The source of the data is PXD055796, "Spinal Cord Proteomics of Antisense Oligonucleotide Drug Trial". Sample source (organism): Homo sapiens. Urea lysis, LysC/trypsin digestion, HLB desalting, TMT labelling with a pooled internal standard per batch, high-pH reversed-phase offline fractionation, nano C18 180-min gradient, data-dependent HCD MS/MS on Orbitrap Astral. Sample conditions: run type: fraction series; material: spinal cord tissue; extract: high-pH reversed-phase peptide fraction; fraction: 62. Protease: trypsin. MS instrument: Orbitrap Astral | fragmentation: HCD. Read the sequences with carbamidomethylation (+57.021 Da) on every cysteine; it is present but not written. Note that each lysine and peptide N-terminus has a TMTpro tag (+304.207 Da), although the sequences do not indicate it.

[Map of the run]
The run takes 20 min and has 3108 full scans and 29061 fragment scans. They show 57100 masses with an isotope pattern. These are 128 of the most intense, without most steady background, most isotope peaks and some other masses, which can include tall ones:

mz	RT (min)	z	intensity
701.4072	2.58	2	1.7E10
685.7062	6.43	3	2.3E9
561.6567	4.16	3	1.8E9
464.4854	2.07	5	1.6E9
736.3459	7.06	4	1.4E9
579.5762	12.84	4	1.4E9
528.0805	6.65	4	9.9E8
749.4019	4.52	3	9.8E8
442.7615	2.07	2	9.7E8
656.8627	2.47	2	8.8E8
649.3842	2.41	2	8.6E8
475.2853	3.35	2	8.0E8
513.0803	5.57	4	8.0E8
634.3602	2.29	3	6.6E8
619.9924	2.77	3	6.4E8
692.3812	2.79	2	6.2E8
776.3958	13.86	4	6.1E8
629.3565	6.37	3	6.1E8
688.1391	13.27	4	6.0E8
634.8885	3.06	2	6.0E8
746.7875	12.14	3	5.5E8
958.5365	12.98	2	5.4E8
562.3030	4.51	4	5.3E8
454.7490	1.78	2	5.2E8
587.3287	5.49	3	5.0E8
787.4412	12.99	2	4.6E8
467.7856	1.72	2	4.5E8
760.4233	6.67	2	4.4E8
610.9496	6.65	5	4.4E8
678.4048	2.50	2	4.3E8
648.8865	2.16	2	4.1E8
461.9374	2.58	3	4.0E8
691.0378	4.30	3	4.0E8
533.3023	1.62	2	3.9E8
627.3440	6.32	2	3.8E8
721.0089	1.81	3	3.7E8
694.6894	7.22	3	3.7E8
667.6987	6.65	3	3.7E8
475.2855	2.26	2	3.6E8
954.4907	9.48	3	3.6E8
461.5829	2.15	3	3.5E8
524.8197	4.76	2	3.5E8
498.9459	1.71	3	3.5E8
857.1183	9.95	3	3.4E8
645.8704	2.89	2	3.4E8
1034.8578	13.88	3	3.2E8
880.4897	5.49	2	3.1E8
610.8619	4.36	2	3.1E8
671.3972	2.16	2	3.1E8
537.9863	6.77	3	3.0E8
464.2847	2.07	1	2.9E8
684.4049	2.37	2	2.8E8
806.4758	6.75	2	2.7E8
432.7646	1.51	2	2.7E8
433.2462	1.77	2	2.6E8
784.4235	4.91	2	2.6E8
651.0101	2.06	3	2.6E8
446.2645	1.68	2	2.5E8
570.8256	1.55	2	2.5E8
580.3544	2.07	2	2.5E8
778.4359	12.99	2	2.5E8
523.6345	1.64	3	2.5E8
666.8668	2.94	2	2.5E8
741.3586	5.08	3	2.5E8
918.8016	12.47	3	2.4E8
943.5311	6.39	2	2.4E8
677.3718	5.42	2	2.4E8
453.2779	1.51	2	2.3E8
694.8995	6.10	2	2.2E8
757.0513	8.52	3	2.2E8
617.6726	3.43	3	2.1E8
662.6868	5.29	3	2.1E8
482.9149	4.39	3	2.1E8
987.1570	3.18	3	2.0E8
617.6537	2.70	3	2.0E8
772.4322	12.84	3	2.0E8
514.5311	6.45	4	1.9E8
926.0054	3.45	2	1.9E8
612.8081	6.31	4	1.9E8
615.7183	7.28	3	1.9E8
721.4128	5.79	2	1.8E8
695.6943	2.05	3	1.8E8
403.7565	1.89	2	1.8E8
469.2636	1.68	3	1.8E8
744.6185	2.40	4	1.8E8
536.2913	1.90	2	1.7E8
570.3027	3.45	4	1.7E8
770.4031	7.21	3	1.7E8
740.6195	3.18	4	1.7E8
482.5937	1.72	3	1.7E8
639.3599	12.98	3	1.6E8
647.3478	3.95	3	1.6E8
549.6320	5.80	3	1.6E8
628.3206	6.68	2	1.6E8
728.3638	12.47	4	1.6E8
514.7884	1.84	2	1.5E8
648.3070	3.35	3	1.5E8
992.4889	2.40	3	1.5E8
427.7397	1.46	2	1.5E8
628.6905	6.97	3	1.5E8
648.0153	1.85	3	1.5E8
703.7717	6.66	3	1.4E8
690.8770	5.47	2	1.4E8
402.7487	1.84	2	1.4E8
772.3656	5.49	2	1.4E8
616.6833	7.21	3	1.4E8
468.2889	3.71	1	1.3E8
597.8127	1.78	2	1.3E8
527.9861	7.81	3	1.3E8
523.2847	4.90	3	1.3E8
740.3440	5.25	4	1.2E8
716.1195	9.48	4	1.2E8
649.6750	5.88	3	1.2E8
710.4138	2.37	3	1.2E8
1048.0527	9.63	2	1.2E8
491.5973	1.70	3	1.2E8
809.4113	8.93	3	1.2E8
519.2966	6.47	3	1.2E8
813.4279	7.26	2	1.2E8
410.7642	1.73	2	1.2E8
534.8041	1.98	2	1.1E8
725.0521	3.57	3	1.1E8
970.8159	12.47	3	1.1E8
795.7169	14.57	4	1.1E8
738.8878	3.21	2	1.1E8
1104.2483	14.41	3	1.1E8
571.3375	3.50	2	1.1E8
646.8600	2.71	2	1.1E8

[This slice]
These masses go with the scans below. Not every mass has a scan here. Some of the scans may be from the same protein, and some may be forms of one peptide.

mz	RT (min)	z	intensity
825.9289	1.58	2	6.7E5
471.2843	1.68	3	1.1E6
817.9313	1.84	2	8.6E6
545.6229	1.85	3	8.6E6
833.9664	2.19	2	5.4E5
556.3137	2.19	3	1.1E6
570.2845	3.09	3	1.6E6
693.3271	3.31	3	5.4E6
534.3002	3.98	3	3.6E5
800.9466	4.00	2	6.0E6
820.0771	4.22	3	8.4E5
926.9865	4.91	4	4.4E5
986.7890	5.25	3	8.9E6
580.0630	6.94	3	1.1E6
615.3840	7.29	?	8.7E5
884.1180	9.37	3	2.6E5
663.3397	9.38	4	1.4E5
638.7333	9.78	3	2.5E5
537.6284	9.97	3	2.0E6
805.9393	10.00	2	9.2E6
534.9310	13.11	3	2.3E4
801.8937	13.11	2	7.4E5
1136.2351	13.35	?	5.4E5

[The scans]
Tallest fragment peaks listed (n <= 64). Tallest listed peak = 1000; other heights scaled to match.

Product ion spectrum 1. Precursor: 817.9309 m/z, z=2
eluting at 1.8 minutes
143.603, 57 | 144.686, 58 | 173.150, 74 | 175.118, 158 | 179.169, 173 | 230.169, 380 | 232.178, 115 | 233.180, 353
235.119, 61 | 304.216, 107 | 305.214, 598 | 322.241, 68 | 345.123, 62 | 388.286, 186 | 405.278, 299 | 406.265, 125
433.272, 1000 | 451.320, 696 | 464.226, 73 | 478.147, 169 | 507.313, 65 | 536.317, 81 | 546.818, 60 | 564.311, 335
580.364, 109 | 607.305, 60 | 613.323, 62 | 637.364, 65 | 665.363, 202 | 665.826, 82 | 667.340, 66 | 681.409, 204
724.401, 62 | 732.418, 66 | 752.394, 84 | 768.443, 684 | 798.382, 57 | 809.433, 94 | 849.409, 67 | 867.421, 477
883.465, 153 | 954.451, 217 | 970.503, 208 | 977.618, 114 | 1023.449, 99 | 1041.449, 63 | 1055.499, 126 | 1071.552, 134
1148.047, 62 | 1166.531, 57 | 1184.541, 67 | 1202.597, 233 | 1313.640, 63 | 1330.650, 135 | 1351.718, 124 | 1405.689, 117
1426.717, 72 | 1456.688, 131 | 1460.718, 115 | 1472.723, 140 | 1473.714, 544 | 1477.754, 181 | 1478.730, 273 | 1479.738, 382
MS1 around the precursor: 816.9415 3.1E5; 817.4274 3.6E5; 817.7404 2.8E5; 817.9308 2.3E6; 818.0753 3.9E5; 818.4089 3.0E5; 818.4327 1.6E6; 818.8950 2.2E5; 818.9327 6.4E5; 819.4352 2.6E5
Fragment assignments:
| m/z | ion |
|---|---|
| 451.32 | y1 +K |
| 580.36 | y2 +E |
| 681.41 | y3 +T |
| 768.44 | y4 +S |
| 883.47 | y5 +D |
| 970.50 | y6 +S |
| 1071.55 | y7 +T |
| 1202.60 | y8 +M |
| 433.27 | b1 +Q |
| 564.31 | b2 +M |
| 665.36 | b3 +T |
| 752.39 | b4 +S |
| 867.42 | b5 +D |
| 954.45 | b6 +S |
| 1055.50 | b7 +T |
| 1184.54 | b8 +E |
| 849.41 | b5-H2O |
| 1166.53 | b8-H2O |
| 405.28 | a1 |
| 536.32 | a2 |
| 637.36 | a3 |
| 724.40 | a4 |
| 305.21 | whole tag |
Best candidate: QMTSDSTEK (99%)
From: Isoform 2 of Breast carcinoma-amplified sequence 1 (BCAS1, O75363-2)

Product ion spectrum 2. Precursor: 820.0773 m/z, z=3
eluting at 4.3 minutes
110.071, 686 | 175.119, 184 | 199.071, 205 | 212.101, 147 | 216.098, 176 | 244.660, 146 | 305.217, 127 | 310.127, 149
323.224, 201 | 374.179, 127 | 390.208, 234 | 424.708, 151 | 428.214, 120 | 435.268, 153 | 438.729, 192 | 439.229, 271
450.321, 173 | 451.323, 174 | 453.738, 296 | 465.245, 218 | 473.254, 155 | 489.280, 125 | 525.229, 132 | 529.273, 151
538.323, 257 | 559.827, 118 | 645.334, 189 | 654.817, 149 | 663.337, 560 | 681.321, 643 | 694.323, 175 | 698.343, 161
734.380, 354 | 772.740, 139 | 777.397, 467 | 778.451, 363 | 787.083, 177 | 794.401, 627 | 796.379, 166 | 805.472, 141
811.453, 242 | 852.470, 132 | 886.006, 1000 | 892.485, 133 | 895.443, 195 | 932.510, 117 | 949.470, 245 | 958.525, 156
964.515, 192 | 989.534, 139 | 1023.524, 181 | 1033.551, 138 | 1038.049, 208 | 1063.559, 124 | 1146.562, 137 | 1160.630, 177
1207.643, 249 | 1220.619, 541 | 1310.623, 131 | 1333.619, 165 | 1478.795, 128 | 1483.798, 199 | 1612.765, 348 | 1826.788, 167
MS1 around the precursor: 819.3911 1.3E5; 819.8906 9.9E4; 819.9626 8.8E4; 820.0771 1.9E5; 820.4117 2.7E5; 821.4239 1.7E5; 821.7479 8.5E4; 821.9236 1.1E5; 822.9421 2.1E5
Fragment assignments:
| m/z | ion |
|---|---|
| 175.12 | y1 +R |
| 390.21 | y4 +GSA |
| 489.28 | y5 +V |
| 663.34 | y7 +SS |
| 734.38 | y8 +A |
| 949.47 | y10 +QS |
| 1220.62 | y13 +ASL |
| 465.25 | b1 +C |
| 681.32 | b3 +SE |
| 794.40 | b4 +L |
| 895.44 | b5 +T |
| 1023.52 | b6 +Q |
| 645.33 | y7-H2O |
| 216.10 | int(GSA) |
| 305.22 | whole tag |
Best candidate: CSELTQSQASLQSASSVGSAR (99%)
From: ATP-binding cassette sub-family A member 2 (ABCA2, Q9BZC7)

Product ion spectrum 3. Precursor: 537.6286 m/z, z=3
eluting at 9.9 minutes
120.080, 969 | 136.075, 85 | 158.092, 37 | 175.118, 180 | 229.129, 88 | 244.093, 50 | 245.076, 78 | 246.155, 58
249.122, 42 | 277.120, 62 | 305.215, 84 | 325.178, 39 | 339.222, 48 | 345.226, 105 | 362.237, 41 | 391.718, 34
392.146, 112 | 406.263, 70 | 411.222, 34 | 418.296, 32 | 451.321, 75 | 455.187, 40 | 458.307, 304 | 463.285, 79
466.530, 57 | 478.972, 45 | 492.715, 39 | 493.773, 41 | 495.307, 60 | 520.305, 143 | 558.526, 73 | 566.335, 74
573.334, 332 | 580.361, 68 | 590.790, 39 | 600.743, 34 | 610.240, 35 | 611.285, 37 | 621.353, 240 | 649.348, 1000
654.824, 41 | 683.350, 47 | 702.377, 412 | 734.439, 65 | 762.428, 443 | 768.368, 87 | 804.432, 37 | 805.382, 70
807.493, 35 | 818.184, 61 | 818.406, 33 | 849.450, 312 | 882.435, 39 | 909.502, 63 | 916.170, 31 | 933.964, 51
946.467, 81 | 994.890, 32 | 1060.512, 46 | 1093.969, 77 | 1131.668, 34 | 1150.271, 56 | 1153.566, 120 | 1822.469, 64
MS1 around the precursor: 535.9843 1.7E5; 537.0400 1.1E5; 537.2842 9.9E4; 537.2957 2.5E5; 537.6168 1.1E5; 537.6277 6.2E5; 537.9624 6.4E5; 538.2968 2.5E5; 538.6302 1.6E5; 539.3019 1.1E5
Fragment assignments:
| m/z | ion |
|---|---|
| 175.12 | y1 +R |
| 246.16 | y2 +A |
| 345.23 | y3 +V |
| 458.31 | y4 +I |
| 573.33 | y5 +D |
| 702.38 | y6 +E |
| 849.45 | y7 +F |
| 406.26 | b1 +T |
| 463.29 | b2 +G |
| 520.31 | b3 +G |
| 649.35 | b4 +E |
| 762.43 | b5 +L |
| 909.50 | b6 +F |
| 1153.57 | b8 +ED |
| 158.09 | y1-NH3 |
| 229.13 | y2-NH3 |
| 621.35 | a4 |
| 734.44 | a5 |
| 244.09 | int(GGE) |
| 245.08 | int(ED) |
| 249.12 | int(FE-CO) |
| 277.12 | int(FE) |
| 392.15 | int(FED) |
| 120.08 | imm F |
| 305.22 | whole tag |
Best candidate: TGGELFEDIVAR (99%)
From: Calcium/calmodulin-dependent protein kinase type II subunit delta (CAMK2D, Q13557) (or a close relative)

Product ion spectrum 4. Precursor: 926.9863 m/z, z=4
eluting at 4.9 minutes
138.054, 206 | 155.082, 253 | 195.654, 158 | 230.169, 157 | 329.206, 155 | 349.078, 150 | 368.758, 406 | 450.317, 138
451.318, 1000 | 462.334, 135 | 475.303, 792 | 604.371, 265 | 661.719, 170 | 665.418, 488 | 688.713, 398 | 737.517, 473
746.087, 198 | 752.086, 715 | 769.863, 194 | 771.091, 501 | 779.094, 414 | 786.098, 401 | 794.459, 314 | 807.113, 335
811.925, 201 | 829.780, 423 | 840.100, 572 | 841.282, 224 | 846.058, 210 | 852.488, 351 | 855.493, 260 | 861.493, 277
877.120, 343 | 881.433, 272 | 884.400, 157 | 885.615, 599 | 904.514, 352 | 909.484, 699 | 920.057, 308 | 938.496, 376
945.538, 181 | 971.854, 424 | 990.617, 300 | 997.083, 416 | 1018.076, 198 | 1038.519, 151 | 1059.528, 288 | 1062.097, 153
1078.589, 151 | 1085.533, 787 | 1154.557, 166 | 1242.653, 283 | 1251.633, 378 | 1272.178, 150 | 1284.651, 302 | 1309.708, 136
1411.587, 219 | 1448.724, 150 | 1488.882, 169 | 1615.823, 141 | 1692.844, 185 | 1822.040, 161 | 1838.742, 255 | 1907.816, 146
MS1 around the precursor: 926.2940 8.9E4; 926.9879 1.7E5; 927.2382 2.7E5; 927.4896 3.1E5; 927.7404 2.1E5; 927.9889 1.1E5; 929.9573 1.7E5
Fragment assignments:
| m/z | ion |
|---|---|
| 451.32 | y1 +K |
| 665.42 | y3 +DV |
| 794.46 | y4 +E |
| 909.48 | y5 +D |
| 1038.52 | y6 +E |
| 737.52 | b1 +K |
| 475.30 | b3²⁺ +PD |
| 688.71 | b10³⁺ |
| 1085.53 | b21³⁺ |
| 1251.63 | y17-H3PO4²⁺ |
Best candidate: KPDGVKES(+79.97)TESSNTTIEDEDVK (20%); or KPDGVKESTES(+79.97)SNTTIEDEDVK (15%); or KPDGVKESTESS(+79.97)NTTIEDEDVK (15%); or KPDGVKEST(+79.97)ESSNTTIEDEDVK (10%)
The fragments leave the site open.
From: Calcium/calmodulin-dependent protein kinase type II subunit delta (CAMK2D, Q13557), if the peptide is right

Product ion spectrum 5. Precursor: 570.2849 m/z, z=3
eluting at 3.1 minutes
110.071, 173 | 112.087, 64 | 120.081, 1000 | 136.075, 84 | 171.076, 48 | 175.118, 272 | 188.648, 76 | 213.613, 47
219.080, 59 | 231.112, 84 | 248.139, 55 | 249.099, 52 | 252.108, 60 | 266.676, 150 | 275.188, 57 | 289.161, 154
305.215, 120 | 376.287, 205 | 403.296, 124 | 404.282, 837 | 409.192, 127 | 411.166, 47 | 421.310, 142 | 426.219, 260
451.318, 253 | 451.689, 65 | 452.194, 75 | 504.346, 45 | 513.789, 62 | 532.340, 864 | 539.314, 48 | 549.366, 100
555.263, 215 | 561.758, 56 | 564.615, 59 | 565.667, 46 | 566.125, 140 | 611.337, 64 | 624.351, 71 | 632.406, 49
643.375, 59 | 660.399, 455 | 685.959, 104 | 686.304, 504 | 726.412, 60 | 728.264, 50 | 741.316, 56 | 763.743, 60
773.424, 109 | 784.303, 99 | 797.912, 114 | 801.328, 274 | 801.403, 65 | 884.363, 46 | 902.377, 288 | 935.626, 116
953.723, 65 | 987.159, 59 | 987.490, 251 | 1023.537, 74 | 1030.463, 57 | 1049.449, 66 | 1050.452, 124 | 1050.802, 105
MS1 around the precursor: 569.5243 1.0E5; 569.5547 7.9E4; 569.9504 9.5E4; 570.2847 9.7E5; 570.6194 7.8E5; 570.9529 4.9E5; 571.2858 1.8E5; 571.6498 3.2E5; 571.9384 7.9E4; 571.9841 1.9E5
Fragment assignments:
| m/z | ion |
|---|---|
| 175.12 | y1 +R |
| 289.16 | y2 +N |
| 426.22 | y3 +H |
| 213.61 | y3²⁺ |
| 555.26 | y4 +E |
| 686.30 | y5 +M |
| 801.33 | y6 +D |
| 902.38 | y7 +T |
| 451.69 | y7²⁺ |
| 1049.45 | y8 +F |
| 404.28 | b1 +V |
| 532.34 | b2 +Q |
| 660.40 | b3 +Q |
| 1023.54 | b6 +FTD |
| 409.19 | y3-NH3 |
| 784.30 | y6-NH3 |
| 884.36 | y7-H2O |
| 643.38 | b3-NH3 |
| 376.29 | a1 |
| 504.35 | a2 |
| 632.41 | a3 |
| 252.11 | int(HN) |
| 110.07 | imm H |
| 112.09 | imm R-NH3 |
| 120.08 | imm F |
| 305.22 | whole tag |
| 452.19 | y7²⁺+i |
Best candidate: VQQFTDMEHNR (99%)
From: Fatty acid synthase (FASN, P49327)

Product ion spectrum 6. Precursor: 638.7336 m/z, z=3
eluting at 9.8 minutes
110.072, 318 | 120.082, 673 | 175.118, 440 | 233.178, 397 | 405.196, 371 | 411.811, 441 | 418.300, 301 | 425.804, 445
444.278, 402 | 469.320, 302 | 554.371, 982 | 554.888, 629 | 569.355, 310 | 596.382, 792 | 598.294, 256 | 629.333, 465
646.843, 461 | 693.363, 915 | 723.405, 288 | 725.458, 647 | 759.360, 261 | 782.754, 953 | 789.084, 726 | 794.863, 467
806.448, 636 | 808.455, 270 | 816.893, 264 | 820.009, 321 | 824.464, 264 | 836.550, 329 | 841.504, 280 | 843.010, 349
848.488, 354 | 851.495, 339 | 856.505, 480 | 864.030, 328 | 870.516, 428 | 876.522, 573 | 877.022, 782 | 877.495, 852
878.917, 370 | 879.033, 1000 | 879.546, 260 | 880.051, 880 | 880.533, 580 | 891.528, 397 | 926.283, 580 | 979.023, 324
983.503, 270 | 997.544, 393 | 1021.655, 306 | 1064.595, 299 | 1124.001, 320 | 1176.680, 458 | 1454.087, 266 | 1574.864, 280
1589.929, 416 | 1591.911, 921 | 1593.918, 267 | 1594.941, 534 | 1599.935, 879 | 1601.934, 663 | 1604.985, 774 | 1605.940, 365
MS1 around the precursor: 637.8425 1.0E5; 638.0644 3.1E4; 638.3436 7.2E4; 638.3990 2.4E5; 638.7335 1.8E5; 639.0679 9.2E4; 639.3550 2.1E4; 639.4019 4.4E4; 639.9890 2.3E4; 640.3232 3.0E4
Fragment assignments:
| m/z | ion |
|---|---|
| 175.12 | y1 +R |
| 693.36 | y7 |
| 806.45 | y8 +I |
| 877.50 | y9 +A |
| 1176.68 | y12 +LSV |
| 425.80 | b2²⁺ +KL |
| 469.32 | b3²⁺ +S |
| 554.37 | b5²⁺ +VA |
| 120.08 | imm F |
Best candidate: KLSVAIAFVGGSR selected as M+1 (99%)
From: ATP-binding cassette sub-family A member 2 (ABCA2, Q9BZC7)

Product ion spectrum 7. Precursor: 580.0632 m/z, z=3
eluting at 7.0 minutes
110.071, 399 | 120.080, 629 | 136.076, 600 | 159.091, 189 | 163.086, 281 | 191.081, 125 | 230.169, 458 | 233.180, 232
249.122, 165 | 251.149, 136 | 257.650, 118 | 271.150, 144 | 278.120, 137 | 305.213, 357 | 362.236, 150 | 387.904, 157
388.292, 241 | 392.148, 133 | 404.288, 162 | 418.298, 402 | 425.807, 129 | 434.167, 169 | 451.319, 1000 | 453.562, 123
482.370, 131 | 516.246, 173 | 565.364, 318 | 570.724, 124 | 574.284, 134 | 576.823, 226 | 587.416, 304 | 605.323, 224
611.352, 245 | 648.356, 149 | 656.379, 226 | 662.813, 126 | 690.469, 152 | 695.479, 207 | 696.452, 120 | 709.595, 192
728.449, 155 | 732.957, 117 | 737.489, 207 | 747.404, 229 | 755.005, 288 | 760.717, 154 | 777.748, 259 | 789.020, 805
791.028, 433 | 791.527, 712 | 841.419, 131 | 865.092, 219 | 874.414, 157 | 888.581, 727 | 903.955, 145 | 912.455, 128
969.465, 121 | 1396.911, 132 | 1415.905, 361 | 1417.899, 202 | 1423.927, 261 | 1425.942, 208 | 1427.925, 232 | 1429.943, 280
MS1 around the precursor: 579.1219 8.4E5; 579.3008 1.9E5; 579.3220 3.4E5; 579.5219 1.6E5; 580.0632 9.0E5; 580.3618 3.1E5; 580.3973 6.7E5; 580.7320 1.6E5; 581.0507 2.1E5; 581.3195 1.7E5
Fragment assignments:
| m/z | ion |
|---|---|
| 451.32 | y1 +K |
| 565.36 | y2 +N |
| 791.53 | y4 +LL |
| 888.58 | y5 +P |
| 418.30 | b1 +L |
| 425.81 | b2²⁺ +K |
| 587.42 | b5²⁺ +PLL |
| 305.21 | whole tag |
Best candidate: LKPLLNK (98%)
From: POU domain, class 3, transcription factor 1 (POU3F1, Q03052) (or a close relative)

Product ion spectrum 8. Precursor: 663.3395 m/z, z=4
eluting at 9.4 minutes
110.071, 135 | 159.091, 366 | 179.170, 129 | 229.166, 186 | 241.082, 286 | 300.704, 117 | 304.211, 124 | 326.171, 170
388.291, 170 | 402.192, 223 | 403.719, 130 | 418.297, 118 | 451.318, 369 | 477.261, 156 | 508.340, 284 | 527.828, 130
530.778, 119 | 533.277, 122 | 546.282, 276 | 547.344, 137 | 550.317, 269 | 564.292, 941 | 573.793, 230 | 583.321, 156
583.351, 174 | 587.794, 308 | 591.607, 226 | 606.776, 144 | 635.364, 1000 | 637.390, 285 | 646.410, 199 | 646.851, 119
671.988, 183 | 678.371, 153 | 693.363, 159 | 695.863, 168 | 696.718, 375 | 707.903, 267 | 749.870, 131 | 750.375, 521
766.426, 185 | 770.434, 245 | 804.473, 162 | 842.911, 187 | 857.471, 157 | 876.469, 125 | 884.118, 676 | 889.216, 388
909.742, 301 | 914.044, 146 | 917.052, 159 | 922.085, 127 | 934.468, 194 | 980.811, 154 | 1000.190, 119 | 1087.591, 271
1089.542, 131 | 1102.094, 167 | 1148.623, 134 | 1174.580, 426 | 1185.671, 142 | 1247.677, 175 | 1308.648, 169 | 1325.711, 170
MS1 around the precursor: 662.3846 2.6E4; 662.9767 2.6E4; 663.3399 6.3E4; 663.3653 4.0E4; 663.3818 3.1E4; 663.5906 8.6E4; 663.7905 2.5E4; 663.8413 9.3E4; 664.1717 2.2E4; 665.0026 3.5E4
Fragment assignments:
| m/z | ion |
|---|---|
| 451.32 | y1 +K |
| 508.34 | y2 +G |
| 637.39 | y3 +E |
| 766.43 | y4 +E |
| 1174.58 | b8 |
| 587.79 | b8²⁺ |
| 750.38 | b11²⁺ +PLD |
| 876.47 | y5-H2O |
| 884.12 | prec³⁺ |
| 326.17 | int(PLD) |
| 110.07 | imm H |
| 159.09 | imm W |
Best candidate: FGNDGLHEPLDWAQEEGK (90%)
From: Pseudouridylate synthase 1 homolog (PUS1, Q9Y606)

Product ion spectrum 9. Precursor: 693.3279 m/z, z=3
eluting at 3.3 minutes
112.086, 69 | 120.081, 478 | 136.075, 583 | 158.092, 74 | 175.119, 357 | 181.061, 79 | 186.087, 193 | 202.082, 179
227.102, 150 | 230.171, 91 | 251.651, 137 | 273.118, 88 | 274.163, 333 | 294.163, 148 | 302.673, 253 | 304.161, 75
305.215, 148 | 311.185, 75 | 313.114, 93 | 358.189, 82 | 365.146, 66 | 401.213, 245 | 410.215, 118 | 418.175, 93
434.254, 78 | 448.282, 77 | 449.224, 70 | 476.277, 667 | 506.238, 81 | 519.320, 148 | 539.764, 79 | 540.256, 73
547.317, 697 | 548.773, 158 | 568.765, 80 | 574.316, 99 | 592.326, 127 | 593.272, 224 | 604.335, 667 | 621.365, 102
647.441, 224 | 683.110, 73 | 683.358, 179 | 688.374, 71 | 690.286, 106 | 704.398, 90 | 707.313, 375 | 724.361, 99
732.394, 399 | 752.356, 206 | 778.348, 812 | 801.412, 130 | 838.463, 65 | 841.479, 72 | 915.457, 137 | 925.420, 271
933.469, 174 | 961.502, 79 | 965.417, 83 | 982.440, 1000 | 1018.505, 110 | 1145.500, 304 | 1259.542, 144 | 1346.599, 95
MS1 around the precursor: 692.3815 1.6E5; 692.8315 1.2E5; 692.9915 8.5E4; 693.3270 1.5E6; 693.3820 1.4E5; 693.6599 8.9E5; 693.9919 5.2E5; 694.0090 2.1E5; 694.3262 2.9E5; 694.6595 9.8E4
Fragment assignments:
| m/z | ion |
|---|---|
| 175.12 | y1 +R |
| 304.16 | y2 +E |
| 506.24 | y4 +AM |
| 593.27 | y5 +S |
| 707.31 | y6 +N |
| 778.35 | y7 +A |
| 925.42 | y8 +F |
| 982.44 | y9 +G |
| 1145.50 | y10 +Y |
| 1259.54 | y11 +N |
| 476.28 | b2 +GN |
| 547.32 | b3 +A |
| 604.34 | b4 +G |
| 732.39 | b5 +Q |
| 933.47 | b7 +SN |
| 158.09 | y1-NH3 |
| 418.18 | y3-NH3 |
| 690.29 | y6-NH3 |
| 965.42 | y9-NH3 |
| 801.41 | b6-H2O |
| 915.46 | b7-H2O |
| 448.28 | a2 |
| 519.32 | a3 |
| 704.40 | a5 |
| 186.09 | int(NA) |
| 202.08 | int(SN) |
| 273.12 | int(GQS) |
| 365.15 | int(SNY) |
| 112.09 | imm R-NH3 |
| 120.08 | imm F |
| 136.08 | imm Y |
| 305.22 | whole tag |
Best candidate: GNAGQSNYGFANSAMER (99%)
From: Fatty acid synthase (FASN, P49327)

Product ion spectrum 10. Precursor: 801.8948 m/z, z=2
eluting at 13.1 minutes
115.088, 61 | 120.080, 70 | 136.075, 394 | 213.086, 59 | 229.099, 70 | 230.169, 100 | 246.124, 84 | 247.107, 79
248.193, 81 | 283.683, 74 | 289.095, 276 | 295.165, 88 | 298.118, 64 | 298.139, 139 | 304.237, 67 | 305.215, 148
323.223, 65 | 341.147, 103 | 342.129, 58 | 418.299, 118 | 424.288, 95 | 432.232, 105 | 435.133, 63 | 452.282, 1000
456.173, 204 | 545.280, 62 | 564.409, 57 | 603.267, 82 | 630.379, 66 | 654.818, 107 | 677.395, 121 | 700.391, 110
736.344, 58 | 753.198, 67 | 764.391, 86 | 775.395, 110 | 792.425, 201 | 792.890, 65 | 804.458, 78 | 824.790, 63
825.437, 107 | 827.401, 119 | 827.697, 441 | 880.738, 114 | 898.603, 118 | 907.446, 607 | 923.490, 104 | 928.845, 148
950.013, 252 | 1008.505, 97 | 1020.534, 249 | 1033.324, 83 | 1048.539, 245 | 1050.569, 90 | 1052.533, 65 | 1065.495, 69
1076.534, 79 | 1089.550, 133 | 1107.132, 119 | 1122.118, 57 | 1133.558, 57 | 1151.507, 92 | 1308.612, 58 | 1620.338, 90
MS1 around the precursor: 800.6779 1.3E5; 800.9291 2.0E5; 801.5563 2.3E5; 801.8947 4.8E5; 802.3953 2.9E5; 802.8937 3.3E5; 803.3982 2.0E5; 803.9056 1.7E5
Fragment assignments:
| m/z | ion |
|---|---|
| 295.17 | y2 +YI |
| 1151.51 | y9 |
| 452.28 | b1 +F |
| 677.40 | b3 +PQ |
| 792.43 | b4 +D |
| 907.45 | b5 +D |
| 1020.53 | b6 +L |
| 1308.61 | b8 +CQ |
| 775.40 | b4-NH3 |
| 424.29 | a1 |
| 792.89 | prec-H2O²⁺ |
| 341.15 | int(PQD) |
| 456.17 | int(PQDD) |
| 120.08 | imm F |
| 136.08 | imm Y |
| 305.22 | whole tag |
Best candidate: FPQDDLCQYI (99%)
From: Histamine N-methyltransferase (HNMT, P50135)

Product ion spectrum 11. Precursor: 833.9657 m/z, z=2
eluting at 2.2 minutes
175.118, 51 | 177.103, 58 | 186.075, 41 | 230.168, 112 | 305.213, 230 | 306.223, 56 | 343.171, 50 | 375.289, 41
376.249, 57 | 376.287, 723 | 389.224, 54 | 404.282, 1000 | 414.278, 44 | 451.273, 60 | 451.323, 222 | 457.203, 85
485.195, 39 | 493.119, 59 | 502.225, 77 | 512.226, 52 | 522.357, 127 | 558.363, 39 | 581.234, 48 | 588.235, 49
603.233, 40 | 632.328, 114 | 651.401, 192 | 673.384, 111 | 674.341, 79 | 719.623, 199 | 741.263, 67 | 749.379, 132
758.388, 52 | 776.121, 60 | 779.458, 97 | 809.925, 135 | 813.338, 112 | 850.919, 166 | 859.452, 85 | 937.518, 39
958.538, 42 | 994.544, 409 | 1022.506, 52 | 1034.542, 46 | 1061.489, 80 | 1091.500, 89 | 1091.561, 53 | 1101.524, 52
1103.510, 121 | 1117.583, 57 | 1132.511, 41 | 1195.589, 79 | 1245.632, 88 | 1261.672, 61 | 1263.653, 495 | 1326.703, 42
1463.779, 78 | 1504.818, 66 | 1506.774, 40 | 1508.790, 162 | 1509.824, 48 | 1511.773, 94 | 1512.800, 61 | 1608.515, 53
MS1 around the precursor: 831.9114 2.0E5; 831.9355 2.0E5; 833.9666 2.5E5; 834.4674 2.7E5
Fragment assignments:
| m/z | ion |
|---|---|
| 451.32 | y1 +K |
| 522.36 | y2 +A |
| 651.40 | y3 +E |
| 779.46 | y4 +Q |
| 994.54 | y6 +SQ |
| 1263.65 | y9 +PGD |
| 632.33 | y9²⁺ |
| 404.28 | b1 +V |
| 558.36 | b3 +PG |
| 673.38 | b4 +D |
| 1091.56 | y7-H2O |
| 1245.63 | y9-H2O |
| 376.29 | a1 |
| 457.20 | int(QQEA) |
| 305.21 | whole tag |
Best candidate: VPGDSQQEAK (99%)
From: Isoform 2 of Breast carcinoma-amplified sequence 1 (BCAS1, O75363-2) (or a close relative)

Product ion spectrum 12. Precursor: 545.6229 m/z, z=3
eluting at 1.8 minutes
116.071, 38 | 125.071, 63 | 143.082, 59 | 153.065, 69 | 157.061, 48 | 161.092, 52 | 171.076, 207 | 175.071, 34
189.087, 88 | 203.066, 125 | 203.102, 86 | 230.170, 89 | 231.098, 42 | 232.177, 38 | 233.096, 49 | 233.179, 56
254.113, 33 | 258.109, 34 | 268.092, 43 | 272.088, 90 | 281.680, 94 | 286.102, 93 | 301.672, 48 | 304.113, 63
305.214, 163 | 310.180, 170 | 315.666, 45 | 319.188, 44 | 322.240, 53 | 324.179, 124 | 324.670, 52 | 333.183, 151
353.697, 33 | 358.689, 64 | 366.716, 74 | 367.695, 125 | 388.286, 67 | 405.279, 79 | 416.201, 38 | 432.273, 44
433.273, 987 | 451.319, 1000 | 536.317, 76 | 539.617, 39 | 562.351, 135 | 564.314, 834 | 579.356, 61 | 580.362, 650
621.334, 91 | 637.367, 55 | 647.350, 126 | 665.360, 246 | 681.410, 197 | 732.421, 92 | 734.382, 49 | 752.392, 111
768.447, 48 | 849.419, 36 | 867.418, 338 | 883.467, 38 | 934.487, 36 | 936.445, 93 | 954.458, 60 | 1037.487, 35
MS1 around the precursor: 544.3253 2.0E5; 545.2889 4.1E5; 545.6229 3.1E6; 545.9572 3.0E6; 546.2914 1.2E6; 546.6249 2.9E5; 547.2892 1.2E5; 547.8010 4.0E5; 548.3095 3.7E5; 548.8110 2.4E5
Same neutral mass as scan 1, at another charge and at about the same time. Recurring here: scan 1's b4, b5, b6, y1, y2, y3, y4 and y5.
Fragment assignments:
| m/z | ion |
|---|---|
| 451.32 | y1 +K |
| 580.36 | y2 +E |
| 681.41 | y3 +T |
| 768.45 | y4 +S |
| 883.47 | y5 +D |
| 433.27 | b1 +Q |
| 564.31 | b2 +M |
| 665.36 | b3 +T |
| 752.39 | b4 +S |
| 867.42 | b5 +D |
| 954.46 | b6 +S |
| 562.35 | y2-H2O |
| 281.68 | y2-H2O²⁺ |
| 647.35 | b3-H2O |
| 734.38 | b4-H2O |
| 936.45 | b6-H2O |
| 1037.49 | b7-H2O |
| 405.28 | a1 |
| 536.32 | a2 |
| 637.37 | a3 |
| 539.62 | prec-H2O³⁺ |
| 161.09 | int(TS-CO) |
| 171.08 | int(TS-H2O) |
| 175.07 | int(SD-CO) |
| 189.09 | int(TS) |
| 203.07 | int(SD) |
| 203.10 | int(TE-CO) |
| 231.10 | int(TE) |
| 233.10 | int(MT) |
| 286.10 | int(TSD-H2O) |
| 304.11 | int(TSD) |
| 305.21 | whole tag |
Best candidate: QMTSDSTEK (99%)
From: Isoform 2 of Breast carcinoma-amplified sequence 1 (BCAS1, O75363-2)

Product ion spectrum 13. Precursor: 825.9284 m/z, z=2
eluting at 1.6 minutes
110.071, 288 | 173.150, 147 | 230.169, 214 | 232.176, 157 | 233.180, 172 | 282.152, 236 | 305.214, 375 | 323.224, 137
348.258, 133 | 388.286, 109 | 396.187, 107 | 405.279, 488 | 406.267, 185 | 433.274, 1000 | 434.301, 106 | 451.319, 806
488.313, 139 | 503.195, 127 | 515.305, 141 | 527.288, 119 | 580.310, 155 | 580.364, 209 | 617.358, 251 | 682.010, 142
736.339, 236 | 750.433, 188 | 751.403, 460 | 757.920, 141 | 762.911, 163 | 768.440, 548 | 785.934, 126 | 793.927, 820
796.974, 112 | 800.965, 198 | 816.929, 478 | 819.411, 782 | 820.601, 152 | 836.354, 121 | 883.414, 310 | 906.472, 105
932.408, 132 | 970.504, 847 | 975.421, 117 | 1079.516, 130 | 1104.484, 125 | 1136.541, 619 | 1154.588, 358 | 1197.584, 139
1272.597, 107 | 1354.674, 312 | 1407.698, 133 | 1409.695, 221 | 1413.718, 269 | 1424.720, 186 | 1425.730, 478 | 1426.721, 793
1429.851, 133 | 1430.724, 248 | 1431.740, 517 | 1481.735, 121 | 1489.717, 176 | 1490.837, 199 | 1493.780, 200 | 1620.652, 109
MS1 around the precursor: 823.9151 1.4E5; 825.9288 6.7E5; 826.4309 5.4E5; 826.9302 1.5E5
Against scan 1, the neutral mass is about 16.00 Da heavier. Shared peaks include scan 1's b1, y1, y2, y4 and y6. Shifted by that mass: scan 1's b2 to 580.31, b5 to 883.41.
Fragment assignments:
| m/z | ion |
|---|---|
| 451.32 | y1 +K |
| 580.36 | y2 +E |
| 768.44 | y4 +ST |
| 970.50 | y6 +SD |
| 433.27 | b1 +Q |
| 580.31 | b2 +M(+15.99) |
| 883.41 | b5 +TSD |
| 750.43 | y4-H2O |
| 1154.59 | y8-CH4SO |
| 617.36 | b3-CH4SO |
| 1136.54 | b8-CH4SO |
| 405.28 | a1 |
| 793.93 | prec-CH4SO²⁺ |
| 816.93 | prec-H2O²⁺ |
| 305.21 | whole tag |
Best candidate: QM(+15.99)TSDSTEK (99%)
From: Isoform 2 of Breast carcinoma-amplified sequence 1 (BCAS1, O75363-2)

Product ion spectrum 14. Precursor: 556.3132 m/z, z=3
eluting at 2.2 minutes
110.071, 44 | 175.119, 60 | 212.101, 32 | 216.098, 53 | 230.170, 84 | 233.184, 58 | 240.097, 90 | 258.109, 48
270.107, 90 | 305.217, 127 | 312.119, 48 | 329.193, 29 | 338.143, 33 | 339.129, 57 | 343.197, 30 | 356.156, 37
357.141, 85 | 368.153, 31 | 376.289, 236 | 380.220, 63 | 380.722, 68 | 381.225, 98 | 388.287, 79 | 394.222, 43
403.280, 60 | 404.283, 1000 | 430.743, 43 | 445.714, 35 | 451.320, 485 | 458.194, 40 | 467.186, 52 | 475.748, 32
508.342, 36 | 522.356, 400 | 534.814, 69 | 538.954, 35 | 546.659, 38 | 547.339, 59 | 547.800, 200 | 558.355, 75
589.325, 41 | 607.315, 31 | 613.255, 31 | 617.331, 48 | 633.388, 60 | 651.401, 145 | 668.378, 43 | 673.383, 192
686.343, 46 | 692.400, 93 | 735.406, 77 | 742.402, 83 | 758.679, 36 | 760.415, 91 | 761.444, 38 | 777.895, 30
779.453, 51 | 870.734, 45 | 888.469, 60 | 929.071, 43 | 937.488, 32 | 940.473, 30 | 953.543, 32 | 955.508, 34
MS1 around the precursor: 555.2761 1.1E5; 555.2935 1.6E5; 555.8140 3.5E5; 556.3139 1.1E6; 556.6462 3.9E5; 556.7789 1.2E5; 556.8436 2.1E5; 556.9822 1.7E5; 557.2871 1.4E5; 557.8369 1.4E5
Same neutral mass as scan 11, in a different charge state and at about the same time. Recurring here: that scan's b1, b3, b4, y1, y2, y3 and y4.
Fragment assignments:
| m/z | ion |
|---|---|
| 451.32 | y1 +K |
| 522.36 | y2 +A |
| 651.40 | y3 +E |
| 779.45 | y4 +Q |
| 404.28 | b1 +V |
| 558.36 | b3 +PG |
| 673.38 | b4 +D |
| 760.42 | b5 +S |
| 888.47 | b6 +Q |
| 633.39 | y3-H2O |
| 761.44 | y4-H2O |
| 381.23 | y4-H2O²⁺ |
| 742.40 | b5-H2O |
| 376.29 | a1 |
| 216.10 | int(SQ) |
| 240.10 | int(QE-H2O) |
| 258.11 | int(QE) |
| 270.11 | int(PGD) |
| 357.14 | int(PGDS) |
| 613.26 | int(PGDSQQ) |
Best candidate: VPGDSQQEAK (99%)
From: Isoform 2 of Breast carcinoma-amplified sequence 1 (BCAS1, O75363-2) (or a close relative)

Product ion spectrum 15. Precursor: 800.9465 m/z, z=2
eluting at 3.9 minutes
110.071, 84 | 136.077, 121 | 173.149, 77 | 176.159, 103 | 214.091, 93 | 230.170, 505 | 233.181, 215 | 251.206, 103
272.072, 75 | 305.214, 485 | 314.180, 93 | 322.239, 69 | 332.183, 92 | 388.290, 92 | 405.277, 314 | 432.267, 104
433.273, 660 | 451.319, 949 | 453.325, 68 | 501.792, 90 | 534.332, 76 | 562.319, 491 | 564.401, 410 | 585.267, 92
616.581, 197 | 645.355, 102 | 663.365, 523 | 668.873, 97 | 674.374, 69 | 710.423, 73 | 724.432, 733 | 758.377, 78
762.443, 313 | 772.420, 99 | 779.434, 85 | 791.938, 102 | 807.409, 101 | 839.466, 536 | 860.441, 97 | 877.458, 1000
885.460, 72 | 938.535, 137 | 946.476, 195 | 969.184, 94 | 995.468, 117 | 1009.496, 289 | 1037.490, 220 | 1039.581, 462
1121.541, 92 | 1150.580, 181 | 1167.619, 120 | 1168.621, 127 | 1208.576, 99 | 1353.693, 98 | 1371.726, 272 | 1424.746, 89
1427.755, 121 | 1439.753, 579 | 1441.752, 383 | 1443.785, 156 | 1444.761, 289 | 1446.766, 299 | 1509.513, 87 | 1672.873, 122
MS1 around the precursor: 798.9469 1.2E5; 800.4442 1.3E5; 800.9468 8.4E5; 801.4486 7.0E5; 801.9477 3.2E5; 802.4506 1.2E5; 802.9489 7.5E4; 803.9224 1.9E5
Fragment assignments:
| m/z | ion |
|---|---|
| 451.32 | y1 +K |
| 564.40 | y2 +L |
| 724.43 | y3 +C |
| 839.47 | y4 +D |
| 938.54 | y5 +V |
| 1039.58 | y6 +T |
| 1168.62 | y7 +E |
| 433.27 | b1 +Q |
| 562.32 | b2 +E |
| 663.37 | b3 +T |
| 762.44 | b4 +V |
| 877.46 | b5 +D |
| 1037.49 | b6 +C |
| 1150.58 | b7 +L |
| 645.36 | b3-H2O |
| 860.44 | b5-NH3 |
| 405.28 | a1 |
| 1009.50 | a6 |
| 791.94 | prec-H2O²⁺ |
| 305.21 | whole tag |
Best candidate: QETVDCLK (99%)
From: Calcium/calmodulin-dependent protein kinase type II subunit delta (CAMK2D, Q13557) (or a close relative)

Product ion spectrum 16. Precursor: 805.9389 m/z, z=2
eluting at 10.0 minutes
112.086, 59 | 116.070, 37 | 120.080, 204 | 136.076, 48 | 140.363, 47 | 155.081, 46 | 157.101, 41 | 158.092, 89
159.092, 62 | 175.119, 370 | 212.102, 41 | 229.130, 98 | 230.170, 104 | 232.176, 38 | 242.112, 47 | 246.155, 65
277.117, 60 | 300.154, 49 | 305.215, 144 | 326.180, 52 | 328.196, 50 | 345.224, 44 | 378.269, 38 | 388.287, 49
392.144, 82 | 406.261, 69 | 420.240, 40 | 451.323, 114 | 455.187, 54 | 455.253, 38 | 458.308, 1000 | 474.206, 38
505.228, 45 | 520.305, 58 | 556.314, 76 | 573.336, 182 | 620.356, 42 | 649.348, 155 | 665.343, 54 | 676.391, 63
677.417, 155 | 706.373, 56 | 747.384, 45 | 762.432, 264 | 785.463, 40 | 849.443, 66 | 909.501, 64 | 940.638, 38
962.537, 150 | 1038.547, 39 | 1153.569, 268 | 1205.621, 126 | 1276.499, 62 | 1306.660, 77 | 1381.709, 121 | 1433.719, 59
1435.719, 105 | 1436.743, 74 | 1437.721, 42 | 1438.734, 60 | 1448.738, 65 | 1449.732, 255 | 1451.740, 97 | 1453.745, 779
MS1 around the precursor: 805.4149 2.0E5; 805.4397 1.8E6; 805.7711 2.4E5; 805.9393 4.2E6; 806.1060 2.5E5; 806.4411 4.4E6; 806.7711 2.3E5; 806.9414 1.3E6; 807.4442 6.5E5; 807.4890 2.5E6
Same neutral mass as scan 3, at another charge and at about the same time. Recurring here: scan 3's b6, b8, y1, y2, y3, y4, y5 and y7.
Fragment assignments:
| m/z | ion |
|---|---|
| 175.12 | y1 +R |
| 246.16 | y2 +A |
| 345.22 | y3 +V |
| 458.31 | y4 +I |
| 573.34 | y5 +D |
| 849.44 | y7 +FE |
| 962.54 | y8 +L |
| 1205.62 | y11 +GGE |
| 406.26 | b1 +T |
| 520.31 | b3 +GG |
| 649.35 | b4 +E |
| 762.43 | b5 +L |
| 909.50 | b6 +F |
| 1038.55 | b7 +E |
| 1153.57 | b8 +D |
| 158.09 | y1-NH3 |
| 229.13 | y2-NH3 |
| 328.20 | y3-NH3 |
| 556.31 | y5-NH3 |
| 378.27 | a1 |
| 277.12 | int(FE) |
| 300.15 | int(GEL) |
| 392.14 | int(FED) |
| 505.23 | int(LFED) |
| 112.09 | imm R-NH3 |
| 120.08 | imm F |
| 305.22 | whole tag |
Best candidate: TGGELFEDIVAR (99%)
From: Calcium/calmodulin-dependent protein kinase type II subunit delta (CAMK2D, Q13557) (or a close relative)

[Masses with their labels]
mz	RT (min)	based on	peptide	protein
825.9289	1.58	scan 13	QM(+15.99)TSDSTEK	BCAS1
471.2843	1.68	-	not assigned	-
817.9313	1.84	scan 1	QMTSDSTEK	BCAS1
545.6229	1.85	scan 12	QMTSDSTEK	BCAS1
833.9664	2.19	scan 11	VPGDSQQEAK	BCAS1 (or a close relative)
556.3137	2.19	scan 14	VPGDSQQEAK	BCAS1 (or a close relative)
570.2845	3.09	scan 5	VQQFTDMEHNR	FASN
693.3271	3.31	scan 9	GNAGQSNYGFANSAMER	FASN
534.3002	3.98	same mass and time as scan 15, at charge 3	QETVDCLK	CAMK2D (or a close relative)
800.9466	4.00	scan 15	QETVDCLK	CAMK2D (or a close relative)
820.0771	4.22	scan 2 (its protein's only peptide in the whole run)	CSELTQSQASLQSASSVGSAR	ABCA2 (rests on one peptide)
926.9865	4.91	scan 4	KPDGVKES(+79.97)TESSNTTIEDEDVK (only a guess)	CAMK2D, if the peptide is right
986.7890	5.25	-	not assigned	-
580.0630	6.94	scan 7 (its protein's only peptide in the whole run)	LKPLLNK	POU3F1 (or a close relative) (rests on one peptide)
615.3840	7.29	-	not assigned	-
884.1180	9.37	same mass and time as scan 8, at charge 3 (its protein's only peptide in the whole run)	FGNDGLHEPLDWAQEEGK	PUS1 (rests on one peptide)
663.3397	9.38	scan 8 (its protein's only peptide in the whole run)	FGNDGLHEPLDWAQEEGK	PUS1 (rests on one peptide)
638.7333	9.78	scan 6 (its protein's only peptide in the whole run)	KLSVAIAFVGGSR selected as M+1	ABCA2 (rests on one peptide)
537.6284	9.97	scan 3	TGGELFEDIVAR	CAMK2D (or a close relative)
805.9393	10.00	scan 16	TGGELFEDIVAR	CAMK2D (or a close relative)
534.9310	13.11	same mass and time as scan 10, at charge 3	FPQDDLCQYI	HNMT
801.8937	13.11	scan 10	FPQDDLCQYI	HNMT
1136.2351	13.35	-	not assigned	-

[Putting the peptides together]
- Scans 1, 11, 12, 13 and 14: 2 peptides of Isoform 2 of Breast carcinoma-amplified sequence 1 (BCAS1, O75363-2). These scans cover residues 207-216 and 480-488 of its 614 residues. 1 of the peptides could also come from a close relative.
- Scans 2 and 6: 2 peptides of ATP-binding cassette sub-family A member 2 (ABCA2, Q9BZC7). These scans cover residues 1130-1142 and 1362-1382 of its 2435 residues.
- Scans 3, 15 and 16: 2 peptides of Calcium/calmodulin-dependent protein kinase type II subunit delta (CAMK2D, Q13557). These scans cover residues 94-105 and 285-292 of its 499 residues. Each could also come from a close relative. Scan 4 may belong here too.
- Scans 5 and 9: 2 peptides of Fatty acid synthase (FASN, P49327). These scans cover residues 2027-2043 and 2372-2382 of its 2511 residues.